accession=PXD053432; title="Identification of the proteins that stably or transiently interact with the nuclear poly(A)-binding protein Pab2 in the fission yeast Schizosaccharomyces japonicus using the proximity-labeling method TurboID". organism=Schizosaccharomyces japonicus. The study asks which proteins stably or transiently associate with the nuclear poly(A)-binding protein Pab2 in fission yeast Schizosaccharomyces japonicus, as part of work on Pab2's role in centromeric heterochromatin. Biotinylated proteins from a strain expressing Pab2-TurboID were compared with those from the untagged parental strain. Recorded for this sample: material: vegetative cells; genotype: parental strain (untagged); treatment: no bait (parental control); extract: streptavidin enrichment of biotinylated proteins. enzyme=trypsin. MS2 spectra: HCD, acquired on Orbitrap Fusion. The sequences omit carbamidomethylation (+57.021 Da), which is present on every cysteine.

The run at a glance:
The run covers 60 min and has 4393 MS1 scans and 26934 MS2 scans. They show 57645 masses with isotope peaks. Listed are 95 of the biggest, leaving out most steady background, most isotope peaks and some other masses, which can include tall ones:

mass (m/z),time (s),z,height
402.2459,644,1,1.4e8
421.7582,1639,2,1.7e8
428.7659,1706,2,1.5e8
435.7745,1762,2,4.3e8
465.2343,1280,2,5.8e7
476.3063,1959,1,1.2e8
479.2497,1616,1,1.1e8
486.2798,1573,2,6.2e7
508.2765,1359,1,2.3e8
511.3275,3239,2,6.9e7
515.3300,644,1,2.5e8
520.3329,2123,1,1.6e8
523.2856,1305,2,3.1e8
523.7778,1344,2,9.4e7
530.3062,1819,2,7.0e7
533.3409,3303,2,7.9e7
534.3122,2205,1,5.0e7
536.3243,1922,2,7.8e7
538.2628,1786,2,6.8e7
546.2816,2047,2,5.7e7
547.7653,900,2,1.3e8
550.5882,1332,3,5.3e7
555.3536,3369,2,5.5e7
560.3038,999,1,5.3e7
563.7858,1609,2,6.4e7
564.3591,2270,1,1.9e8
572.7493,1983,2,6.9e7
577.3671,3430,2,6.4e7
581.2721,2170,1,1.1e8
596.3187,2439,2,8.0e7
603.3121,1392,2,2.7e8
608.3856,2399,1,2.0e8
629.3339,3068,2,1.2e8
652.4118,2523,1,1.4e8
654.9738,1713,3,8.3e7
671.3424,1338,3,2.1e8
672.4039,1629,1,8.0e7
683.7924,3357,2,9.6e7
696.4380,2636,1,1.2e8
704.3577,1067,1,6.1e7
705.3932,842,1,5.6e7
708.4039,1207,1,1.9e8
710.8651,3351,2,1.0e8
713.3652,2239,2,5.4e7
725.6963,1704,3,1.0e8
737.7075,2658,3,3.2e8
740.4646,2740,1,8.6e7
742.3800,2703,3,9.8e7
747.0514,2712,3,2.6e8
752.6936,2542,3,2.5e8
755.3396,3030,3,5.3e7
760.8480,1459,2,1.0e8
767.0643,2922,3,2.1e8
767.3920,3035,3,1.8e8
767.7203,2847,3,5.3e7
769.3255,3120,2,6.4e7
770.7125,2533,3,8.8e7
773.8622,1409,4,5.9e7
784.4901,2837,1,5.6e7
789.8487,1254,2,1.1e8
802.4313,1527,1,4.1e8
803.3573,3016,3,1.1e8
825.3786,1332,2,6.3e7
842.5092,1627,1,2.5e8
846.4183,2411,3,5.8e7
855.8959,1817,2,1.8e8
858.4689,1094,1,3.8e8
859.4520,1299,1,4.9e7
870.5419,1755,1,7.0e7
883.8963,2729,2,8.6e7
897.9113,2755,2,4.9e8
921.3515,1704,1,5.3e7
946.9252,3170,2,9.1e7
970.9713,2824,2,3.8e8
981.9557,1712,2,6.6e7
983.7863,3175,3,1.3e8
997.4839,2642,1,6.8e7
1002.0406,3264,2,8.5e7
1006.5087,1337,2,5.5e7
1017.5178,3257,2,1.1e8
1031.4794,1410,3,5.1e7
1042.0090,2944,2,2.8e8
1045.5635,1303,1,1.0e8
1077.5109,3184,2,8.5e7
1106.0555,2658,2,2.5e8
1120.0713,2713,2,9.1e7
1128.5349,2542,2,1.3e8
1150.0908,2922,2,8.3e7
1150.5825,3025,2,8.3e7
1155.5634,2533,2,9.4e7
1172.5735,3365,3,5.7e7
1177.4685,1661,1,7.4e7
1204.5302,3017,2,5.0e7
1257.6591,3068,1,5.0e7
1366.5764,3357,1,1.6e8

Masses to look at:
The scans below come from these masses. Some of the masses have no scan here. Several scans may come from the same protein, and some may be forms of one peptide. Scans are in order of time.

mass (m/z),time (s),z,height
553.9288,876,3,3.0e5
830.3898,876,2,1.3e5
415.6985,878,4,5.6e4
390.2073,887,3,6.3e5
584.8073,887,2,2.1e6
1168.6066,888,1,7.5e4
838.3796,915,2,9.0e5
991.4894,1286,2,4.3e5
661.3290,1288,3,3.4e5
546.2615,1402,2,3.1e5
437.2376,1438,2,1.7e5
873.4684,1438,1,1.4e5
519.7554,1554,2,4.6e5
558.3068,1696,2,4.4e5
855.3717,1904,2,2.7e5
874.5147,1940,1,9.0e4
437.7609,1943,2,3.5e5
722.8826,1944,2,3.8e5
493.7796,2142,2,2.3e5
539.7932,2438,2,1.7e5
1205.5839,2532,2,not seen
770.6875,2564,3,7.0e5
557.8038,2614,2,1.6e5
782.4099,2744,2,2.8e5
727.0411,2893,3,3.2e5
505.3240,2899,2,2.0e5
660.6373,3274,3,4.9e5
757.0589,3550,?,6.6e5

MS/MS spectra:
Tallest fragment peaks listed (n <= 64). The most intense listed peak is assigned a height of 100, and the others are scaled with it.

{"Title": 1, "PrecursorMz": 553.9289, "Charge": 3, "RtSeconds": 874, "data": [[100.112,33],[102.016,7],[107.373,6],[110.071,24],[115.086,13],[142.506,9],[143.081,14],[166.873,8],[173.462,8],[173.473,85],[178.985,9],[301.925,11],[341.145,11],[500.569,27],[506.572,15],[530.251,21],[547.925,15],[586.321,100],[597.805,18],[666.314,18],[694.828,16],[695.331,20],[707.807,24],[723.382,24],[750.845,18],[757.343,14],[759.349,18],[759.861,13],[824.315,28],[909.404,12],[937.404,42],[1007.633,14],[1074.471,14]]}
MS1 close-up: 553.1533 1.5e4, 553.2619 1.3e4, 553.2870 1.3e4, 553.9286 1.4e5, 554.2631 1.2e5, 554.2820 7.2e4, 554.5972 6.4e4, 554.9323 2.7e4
Best hit: AAEGHDENIHPDQVK
Match probability: 99%
Labelled peaks: 586.321 [y5+] | 937.404 [b9+] | 824.315 [b8+] | 707.807 [b13++] | 723.382 [y6+] | 110.071 [imm H] | 530.251 [y14+++] | 695.331 [y12++ M+1] | 666.314 [y11++] | 750.845 [y13-NH3++] | 759.349 [y13++] | 694.828 [y12++] | 506.572 [y13+++] | 547.925 [precursor-H2O+++] | 757.343 [b14++] | 143.081 [b2+] | 1074.471 [b10+] | 115.086 [a2+] | 909.404 [a9+] | 341.145 [int PDQ]

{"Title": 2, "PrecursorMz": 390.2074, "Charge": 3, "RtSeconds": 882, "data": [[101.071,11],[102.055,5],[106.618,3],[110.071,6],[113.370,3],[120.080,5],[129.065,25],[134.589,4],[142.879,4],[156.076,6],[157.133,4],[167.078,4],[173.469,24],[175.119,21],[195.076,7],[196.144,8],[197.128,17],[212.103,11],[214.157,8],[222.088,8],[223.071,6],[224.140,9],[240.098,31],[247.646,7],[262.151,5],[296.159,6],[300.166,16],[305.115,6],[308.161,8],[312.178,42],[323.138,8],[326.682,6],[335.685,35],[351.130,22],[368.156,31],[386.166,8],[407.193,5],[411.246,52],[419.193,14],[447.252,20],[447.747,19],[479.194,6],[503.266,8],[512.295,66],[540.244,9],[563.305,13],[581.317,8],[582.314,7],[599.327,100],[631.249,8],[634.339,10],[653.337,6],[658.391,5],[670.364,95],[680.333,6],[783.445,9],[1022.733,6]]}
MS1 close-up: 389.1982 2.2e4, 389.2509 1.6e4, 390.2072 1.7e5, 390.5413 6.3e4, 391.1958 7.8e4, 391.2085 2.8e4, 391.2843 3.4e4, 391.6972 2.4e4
Best hit: EQQIASTVHR
Match probability: 99%
Labelled peaks: 599.327 [y5+] | 670.364 [y6+] | 512.295 [y4+] | 411.246 [y3+] | 312.178 [y2+] | 335.685 [y6++] | 240.098 [b2-H2O+] | 368.156 [b3-H2O+] | 175.119 [y1+] | 447.252 [y8-H2O++] | 447.747 [y8-NH3++] | 300.166 [y5++] | 101.071 [imm Q] | 783.445 [y7+] | 386.166 [b3+] | 581.317 [y5-H2O+] | 247.646 [y4-H2O++] | 110.071 [imm H] | 653.337 [y6-NH3+] | 326.682 [y6-H2O++] | 102.055 [a1+]

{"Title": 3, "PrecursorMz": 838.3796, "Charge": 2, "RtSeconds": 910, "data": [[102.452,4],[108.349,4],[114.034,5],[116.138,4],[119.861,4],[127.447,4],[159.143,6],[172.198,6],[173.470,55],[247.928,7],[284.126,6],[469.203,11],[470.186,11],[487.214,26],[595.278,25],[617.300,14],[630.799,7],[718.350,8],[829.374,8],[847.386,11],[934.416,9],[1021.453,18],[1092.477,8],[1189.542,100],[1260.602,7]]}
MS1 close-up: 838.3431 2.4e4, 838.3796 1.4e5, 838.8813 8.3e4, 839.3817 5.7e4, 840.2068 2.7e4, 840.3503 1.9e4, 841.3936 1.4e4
Best hit: ATENAPASSETGAAAGDR
Match probability: 90%
Labelled peaks: 1189.542 [y13+] | 487.214 [b5+] | 595.278 [y13++] | 1021.453 [y11+] | 617.300 [y7+] | 469.203 [b5-H2O+] | 847.386 [y9+] | 470.186 [b5-NH3+] | 934.416 [y10+] | 718.350 [y8+] | 829.374 [b9+] | 1092.477 [y12+] | 1260.602 [y14+] | 630.799 [y14++] | 284.126 [b3-H2O+]

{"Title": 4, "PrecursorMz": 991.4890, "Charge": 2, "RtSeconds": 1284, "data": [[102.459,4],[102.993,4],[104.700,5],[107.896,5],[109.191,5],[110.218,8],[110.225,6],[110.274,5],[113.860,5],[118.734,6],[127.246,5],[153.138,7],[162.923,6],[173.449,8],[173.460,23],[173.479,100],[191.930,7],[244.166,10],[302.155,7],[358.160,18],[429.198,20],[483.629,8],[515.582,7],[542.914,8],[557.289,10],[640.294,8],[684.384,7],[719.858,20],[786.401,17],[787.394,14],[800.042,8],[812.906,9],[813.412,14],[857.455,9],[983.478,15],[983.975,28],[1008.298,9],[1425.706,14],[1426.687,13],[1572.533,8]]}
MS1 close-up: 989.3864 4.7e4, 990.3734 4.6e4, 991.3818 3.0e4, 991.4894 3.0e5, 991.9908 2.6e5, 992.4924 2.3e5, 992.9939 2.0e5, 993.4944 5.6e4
Best hit: LEDAKPEEAAAAPASSEAPK
Match probability: 90%
Labelled peaks: 429.198 [b4+] | 358.160 [b3+] | 786.401 [y8+] | 983.478 [b9+] | 1425.706 [y15+] | 813.412 [y17++ M+1] | 557.289 [b5+] | 244.166 [y2+] | 812.906 [y17++]

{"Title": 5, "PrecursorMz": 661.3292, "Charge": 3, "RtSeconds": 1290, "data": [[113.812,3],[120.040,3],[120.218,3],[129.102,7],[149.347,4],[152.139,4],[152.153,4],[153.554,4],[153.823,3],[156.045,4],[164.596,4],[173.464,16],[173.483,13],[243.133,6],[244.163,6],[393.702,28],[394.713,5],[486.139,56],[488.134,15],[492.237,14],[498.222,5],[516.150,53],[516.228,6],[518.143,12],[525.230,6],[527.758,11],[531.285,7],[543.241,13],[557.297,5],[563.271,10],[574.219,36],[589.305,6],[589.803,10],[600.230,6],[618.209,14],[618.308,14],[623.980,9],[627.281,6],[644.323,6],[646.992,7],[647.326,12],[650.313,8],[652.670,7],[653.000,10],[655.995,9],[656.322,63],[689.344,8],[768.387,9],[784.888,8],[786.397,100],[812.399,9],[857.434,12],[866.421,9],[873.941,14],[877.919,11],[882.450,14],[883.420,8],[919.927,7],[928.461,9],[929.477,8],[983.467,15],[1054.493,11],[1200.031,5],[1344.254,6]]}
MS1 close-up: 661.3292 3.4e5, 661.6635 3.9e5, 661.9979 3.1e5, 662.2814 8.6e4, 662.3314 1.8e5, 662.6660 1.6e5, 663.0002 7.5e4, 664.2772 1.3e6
The same neutral mass as scan 4, in a different charge state and at about the same time. Recurring here: that scan's b5+, b9+, y2+ and y8+.
Best hit: LEDAKPEEAAAAPASSEAPK
Match probability: 99%
Labelled peaks: 786.397 [y8+] | 393.702 [y8++] | 983.467 [b9+] | 618.308 [y6+] | 492.237 [b9++] | 543.241 [int PASSEA] | 857.434 [y9+] | 647.326 [b13++] | 527.758 [b10++] | 1054.493 [b10+] | 563.271 [b11++] | 928.461 [y10+] | 768.387 [y8-H2O+] | 689.344 [y7+] | 531.285 [y5+] | 129.102 [y1-H2O+] | 243.133 [b2+] | 244.163 [y2+] | 498.222 [int PEEAA] | 557.297 [b5+]

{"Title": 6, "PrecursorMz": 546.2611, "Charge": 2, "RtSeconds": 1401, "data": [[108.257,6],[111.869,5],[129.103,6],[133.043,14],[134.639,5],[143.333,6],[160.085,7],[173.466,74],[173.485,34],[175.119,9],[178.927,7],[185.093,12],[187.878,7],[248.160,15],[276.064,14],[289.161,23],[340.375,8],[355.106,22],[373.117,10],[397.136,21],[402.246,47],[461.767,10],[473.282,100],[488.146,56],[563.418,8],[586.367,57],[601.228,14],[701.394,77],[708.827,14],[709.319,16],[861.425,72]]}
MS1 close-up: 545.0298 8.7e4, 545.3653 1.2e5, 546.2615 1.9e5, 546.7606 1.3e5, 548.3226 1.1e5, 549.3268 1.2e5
Best hit: ETCDLAINR
Match probability: 99%
Labelled peaks: 473.282 [y4+] | 701.394 [y6+] | 861.425 [y7+] | 586.367 [y5+] | 488.146 [b4-H2O+] | 402.246 [y3+] | 289.161 [y2+] | 601.228 [b5-H2O+] | 133.043 [imm C(cam)] | 276.064 [int CD] | 373.117 [b3-H2O+] | 175.119 [y1+]

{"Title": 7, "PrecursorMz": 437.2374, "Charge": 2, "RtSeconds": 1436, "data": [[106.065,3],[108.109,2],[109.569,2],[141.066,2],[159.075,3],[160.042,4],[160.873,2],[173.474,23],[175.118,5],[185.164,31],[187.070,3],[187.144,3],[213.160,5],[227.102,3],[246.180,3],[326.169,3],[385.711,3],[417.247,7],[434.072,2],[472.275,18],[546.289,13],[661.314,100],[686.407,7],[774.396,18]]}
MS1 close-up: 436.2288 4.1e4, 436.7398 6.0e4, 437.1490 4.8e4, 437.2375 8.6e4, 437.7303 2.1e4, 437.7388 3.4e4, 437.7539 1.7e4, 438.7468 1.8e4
Best hit: VIDELER
Match probability: 99%
Labelled peaks: 661.314 [y5+] | 185.164 [a2+] | 774.396 [y6+] | 546.289 [y4+] | 417.247 [y3+] | 213.160 [b2+] | 175.118 [y1+]

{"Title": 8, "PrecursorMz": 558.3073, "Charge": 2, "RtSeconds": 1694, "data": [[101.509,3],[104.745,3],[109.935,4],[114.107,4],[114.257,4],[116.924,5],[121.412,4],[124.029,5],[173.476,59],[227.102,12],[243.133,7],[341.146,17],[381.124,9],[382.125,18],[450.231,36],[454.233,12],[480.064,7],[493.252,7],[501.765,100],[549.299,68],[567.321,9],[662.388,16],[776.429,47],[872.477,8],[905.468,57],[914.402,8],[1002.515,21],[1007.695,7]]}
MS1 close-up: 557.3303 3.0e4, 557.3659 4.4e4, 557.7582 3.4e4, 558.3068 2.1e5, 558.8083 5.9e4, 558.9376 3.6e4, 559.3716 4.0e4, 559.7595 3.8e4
Best hit: LPENIVSSTR
Match probability: 99%
Labelled peaks: 501.765 [y9++] | 549.299 [y5+] | 905.468 [y8+] | 776.429 [y7+] | 450.231 [y4+] | 1002.515 [y9+] | 341.146 [int PEN] | 662.388 [y6+] | 454.233 [b4+] | 227.102 [int PE] | 567.321 [b5+] | 493.252 [y9-NH3++]

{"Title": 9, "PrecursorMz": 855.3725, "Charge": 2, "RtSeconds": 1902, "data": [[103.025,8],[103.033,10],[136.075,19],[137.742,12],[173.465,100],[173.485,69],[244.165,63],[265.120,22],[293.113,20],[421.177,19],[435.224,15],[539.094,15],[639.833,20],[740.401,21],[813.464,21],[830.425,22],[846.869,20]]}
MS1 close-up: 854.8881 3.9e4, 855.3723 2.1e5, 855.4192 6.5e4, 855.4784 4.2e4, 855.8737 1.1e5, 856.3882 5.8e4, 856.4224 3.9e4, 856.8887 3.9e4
Best hit: YEQSGEM(ox)EYAYVPK
Match probability: 90%
Labelled peaks: 244.165 [y2+] | 265.120 [a2+] | 740.401 [y6+] | 846.869 [precursor-NH3++] | 293.113 [b2+] | 136.075 [imm Y] | 421.177 [b3+] | 435.224 [y7++]

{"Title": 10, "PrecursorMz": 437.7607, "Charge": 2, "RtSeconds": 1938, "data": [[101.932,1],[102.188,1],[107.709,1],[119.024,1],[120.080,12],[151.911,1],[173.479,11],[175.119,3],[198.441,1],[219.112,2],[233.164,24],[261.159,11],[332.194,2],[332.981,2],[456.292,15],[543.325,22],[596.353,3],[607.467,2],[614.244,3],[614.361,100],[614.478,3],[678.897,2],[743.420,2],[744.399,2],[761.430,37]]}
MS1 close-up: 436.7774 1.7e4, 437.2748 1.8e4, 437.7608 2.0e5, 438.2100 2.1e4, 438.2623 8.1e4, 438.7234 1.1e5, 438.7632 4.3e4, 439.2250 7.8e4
Best hit: IFASPIAR
Match probability: 99%
Labelled peaks: 614.361 [y6+] | 761.430 [y7+] | 233.164 [a2+] | 543.325 [y5+] | 456.292 [y4+] | 120.080 [imm F] | 261.159 [b2+] | 596.353 [y6-H2O+] | 175.119 [y1+] | 743.420 [y7-H2O+] | 219.112 [int FA] | 744.399 [y7-NH3+] | 332.194 [b3+]

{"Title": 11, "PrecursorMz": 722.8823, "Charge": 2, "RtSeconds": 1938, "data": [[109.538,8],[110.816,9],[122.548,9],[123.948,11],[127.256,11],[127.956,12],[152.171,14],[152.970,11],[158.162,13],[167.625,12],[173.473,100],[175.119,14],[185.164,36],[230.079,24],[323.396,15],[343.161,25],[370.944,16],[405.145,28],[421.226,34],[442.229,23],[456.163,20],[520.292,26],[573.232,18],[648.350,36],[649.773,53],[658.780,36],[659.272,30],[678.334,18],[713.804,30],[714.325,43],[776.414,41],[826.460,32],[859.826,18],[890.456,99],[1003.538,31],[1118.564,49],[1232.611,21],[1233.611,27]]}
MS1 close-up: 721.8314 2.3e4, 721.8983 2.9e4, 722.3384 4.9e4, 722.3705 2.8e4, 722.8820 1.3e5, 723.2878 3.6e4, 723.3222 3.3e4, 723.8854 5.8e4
Best hit: VLNDLNQQVM(ox)VR
Match probability: 99%
Labelled peaks: 890.456 [y7+] | 1118.564 [y9+] | 776.414 [y6+] | 648.350 [y5+] | 185.164 [a2+] | 421.226 [y3+] | 826.460 [y7-CH4SO+] | 1003.538 [y8+] | 1233.611 [y10+ M+1] | 520.292 [y4+] | 343.161 [int LND] | 442.229 [b4+] | 1232.611 [y10+] | 175.119 [y1+]

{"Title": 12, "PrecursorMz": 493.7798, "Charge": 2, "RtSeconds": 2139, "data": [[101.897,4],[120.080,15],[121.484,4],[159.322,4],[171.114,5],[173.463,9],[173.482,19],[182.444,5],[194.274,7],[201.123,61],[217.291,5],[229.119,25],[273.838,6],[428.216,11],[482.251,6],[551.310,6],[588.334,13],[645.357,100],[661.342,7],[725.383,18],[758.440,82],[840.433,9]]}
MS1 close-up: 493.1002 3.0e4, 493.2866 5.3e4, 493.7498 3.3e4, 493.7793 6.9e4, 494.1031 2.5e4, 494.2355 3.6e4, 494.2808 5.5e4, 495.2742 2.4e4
Best hit: DIIGADLAAK
Match probability: 90%
Labelled peaks: 645.357 [y7+] | 758.440 [y8+] | 201.123 [a2+] | 229.119 [b2+] | 588.334 [y6+] | 171.114 [int IG]

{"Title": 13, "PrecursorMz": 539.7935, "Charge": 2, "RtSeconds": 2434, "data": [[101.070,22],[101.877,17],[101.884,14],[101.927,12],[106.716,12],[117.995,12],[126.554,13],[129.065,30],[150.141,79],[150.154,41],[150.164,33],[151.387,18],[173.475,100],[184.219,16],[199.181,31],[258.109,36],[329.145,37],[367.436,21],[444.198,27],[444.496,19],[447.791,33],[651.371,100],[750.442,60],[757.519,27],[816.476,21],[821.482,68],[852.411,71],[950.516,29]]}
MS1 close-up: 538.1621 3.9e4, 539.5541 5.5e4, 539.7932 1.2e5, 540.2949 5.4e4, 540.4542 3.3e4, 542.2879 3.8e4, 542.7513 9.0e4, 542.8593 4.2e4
Best hit: GAEAVLEYVK
Match probability: 90%
Labelled peaks: 651.371 [y5+] | 821.482 [y7+] | 750.442 [y6+] | 329.145 [b4+] | 258.109 [b3+] | 129.065 [b2+] | 950.516 [y8+] | 101.070 [a2+]

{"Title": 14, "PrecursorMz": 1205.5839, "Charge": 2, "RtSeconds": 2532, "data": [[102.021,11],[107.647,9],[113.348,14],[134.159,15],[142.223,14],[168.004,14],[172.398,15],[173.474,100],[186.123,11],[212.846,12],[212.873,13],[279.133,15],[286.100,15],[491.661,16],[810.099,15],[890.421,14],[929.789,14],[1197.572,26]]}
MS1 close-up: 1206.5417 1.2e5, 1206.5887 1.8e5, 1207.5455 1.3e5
Best hit: no peptide assigned

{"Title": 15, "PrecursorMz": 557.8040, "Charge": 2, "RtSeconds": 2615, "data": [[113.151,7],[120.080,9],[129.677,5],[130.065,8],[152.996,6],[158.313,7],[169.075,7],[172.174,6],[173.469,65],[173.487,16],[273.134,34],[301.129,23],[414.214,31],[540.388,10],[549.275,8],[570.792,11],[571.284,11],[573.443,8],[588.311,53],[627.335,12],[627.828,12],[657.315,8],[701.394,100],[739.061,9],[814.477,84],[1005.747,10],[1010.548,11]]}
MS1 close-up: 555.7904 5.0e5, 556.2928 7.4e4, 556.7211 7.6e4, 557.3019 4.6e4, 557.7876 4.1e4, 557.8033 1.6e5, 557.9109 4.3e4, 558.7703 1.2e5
Best hit: NWLIAENVR
Match probability: 90%
Labelled peaks: 701.394 [y6+] | 814.477 [y7+] | 588.311 [y5+] | 273.134 [a2+] | 414.214 [b3+] | 301.129 [b2+] | 571.284 [y5-NH3+]

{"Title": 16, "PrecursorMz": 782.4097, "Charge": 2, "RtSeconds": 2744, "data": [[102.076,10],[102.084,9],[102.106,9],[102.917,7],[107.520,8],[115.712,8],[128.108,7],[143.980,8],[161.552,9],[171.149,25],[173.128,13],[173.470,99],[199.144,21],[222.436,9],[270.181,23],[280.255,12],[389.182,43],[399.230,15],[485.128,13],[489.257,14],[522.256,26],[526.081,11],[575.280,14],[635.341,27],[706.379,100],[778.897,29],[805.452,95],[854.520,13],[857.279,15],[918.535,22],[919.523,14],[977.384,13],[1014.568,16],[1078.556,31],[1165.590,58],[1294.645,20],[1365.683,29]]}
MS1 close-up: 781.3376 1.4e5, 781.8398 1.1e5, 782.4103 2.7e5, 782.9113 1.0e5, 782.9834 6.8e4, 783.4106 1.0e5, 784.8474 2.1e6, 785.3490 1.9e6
Best hit: VVAESCIVALDM(ox)IK
Match probability: 99%
Labelled peaks: 706.379 [y6+] | 805.452 [y7+] | 1165.590 [y10+] | 1078.556 [y9+] | 1365.683 [y12+] | 635.341 [y5+] | 522.256 [y4+] | 171.149 [a2+] | 270.181 [b3+] | 918.535 [y8+] | 199.144 [b2+] | 1294.645 [y11+] | 1014.568 [y9-CH4SO+] | 399.230 [b4+]

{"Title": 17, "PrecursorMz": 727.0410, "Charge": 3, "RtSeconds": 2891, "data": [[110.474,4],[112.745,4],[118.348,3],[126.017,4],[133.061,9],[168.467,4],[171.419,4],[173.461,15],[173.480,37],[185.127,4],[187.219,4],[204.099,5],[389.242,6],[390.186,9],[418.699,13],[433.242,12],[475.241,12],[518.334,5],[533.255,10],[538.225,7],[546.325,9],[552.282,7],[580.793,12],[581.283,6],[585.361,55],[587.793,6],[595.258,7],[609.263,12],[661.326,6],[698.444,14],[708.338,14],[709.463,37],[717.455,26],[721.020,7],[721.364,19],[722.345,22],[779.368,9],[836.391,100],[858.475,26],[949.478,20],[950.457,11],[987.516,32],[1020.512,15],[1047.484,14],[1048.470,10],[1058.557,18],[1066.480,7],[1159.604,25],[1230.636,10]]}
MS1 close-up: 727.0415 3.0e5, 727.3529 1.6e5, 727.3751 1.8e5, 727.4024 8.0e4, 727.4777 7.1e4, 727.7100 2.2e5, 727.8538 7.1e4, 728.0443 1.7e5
Best hit: HEAAEALGGIATAECIPVLEK
Match probability: 99%
Labelled peaks: 836.391 [b9+] | 585.361 [y5+] | 987.516 [y8+] | 858.475 [y7+] | 1159.604 [y10+] | 722.345 [b7+] | 949.478 [b10+] | 721.364 [precursor-NH3+++] | 1058.557 [y9+] | 1020.512 [b11+] | 698.444 [y6+] | 418.699 [b9++] | 609.263 [b6+] | 475.241 [b10++] | 1230.636 [y11+] | 779.368 [b8+] | 390.186 [b8++] | 552.282 [b12-H2O++] | 538.225 [b5+] | 587.793 [b13-H2O++] | 389.242 [y3+] | 661.326 [b14++] | 185.127 [int AL]

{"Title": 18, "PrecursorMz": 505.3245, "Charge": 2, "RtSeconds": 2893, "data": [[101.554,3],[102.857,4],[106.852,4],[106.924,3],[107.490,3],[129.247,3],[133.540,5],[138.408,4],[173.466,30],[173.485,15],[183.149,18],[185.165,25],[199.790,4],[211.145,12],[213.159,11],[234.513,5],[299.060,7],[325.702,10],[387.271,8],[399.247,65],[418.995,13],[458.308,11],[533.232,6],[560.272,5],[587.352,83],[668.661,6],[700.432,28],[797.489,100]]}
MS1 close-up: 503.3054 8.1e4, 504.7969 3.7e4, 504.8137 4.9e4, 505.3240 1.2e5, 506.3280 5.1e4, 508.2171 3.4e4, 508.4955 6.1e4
Best hit: VLPIEAIVR
Match probability: 99%
Labelled peaks: 797.489 [y7+] | 587.352 [y5+] | 399.247 [y7++] | 700.432 [y6+] | 185.165 [a2+] | 183.149 [int LP-CO] | 211.145 [int LP] | 213.159 [b2+] | 458.308 [y4+] | 387.271 [y3+]

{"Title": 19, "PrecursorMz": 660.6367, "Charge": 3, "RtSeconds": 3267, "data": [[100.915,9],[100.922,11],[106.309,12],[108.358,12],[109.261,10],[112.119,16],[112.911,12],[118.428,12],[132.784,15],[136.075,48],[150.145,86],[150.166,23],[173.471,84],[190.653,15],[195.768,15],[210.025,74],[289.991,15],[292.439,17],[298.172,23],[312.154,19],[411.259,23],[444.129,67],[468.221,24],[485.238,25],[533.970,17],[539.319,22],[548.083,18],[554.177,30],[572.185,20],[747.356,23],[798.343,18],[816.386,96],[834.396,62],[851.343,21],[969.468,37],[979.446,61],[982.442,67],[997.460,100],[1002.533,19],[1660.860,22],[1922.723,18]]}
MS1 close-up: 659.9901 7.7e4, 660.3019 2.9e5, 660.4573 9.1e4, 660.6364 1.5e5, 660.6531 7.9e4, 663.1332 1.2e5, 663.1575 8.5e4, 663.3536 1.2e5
Best hit: no peptide assigned

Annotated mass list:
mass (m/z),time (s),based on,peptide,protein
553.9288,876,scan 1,AAEGHDENIHPDQVK,ade7
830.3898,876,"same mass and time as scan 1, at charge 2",AAEGHDENIHPDQVK,ade7
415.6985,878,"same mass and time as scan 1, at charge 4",AAEGHDENIHPDQVK,ade7
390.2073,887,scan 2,EQQIASTVHR,rps20
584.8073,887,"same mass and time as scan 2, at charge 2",EQQIASTVHR,rps20
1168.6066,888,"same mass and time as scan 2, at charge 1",EQQIASTVHR,rps20
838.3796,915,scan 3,ATENAPASSETGAAAGDR,lat1
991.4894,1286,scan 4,LEDAKPEEAAAAPASSEAPK,lat1
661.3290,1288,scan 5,LEDAKPEEAAAAPASSEAPK,lat1
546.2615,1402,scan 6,ETCDLAINR,mmd1
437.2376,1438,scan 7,VIDELER,mmd1
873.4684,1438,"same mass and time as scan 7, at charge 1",VIDELER,mmd1
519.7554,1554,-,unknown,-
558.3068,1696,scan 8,LPENIVSSTR,ade7
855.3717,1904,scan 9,YEQSGEM(ox)EYAYVPK,mmd1
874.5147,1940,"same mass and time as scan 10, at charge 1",IFASPIAR,lat1
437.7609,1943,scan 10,IFASPIAR,lat1
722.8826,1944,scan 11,VLNDLNQQVM(ox)VR,mmd1
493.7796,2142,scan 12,DIIGADLAAK,ade7
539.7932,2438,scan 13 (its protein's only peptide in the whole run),GAEAVLEYVK,dak1 (rests on one peptide)
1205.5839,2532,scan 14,unknown,-
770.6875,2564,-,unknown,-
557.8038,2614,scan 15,NWLIAENVR,ade7
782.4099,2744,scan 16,VVAESCIVALDM(ox)IK,mmd1
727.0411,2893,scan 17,HEAAEALGGIATAECIPVLEK,mmd1
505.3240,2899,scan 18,VLPIEAIVR,ade7
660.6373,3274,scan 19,unknown,-
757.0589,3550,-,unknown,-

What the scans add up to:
- Scans 1, 8, 12, 15 and 18: 5 peptides of Phosphoribosylaminoimidazole-succinocarboxamide synthase (ade7, B6K296). These scans cover residues 110-118, 161-185, 259-267 and 274-283 of its 300 residues.
- Scans 3, 4, 5 and 10: 3 peptides of Acetyltransferase component of pyruvate dehydrogenase complex (lat1, B6K1P7). These scans cover residues 143-162 and 171-196 of its 481 residues.
- Scans 6, 7, 9, 11, 16 and 17: 6 peptides of Deoxyhypusine hydroxylase (mmd1, B6K221). These scans cover residues 14-20, 90-101, 134-142, 265-285 and 293-320 of its 331 residues.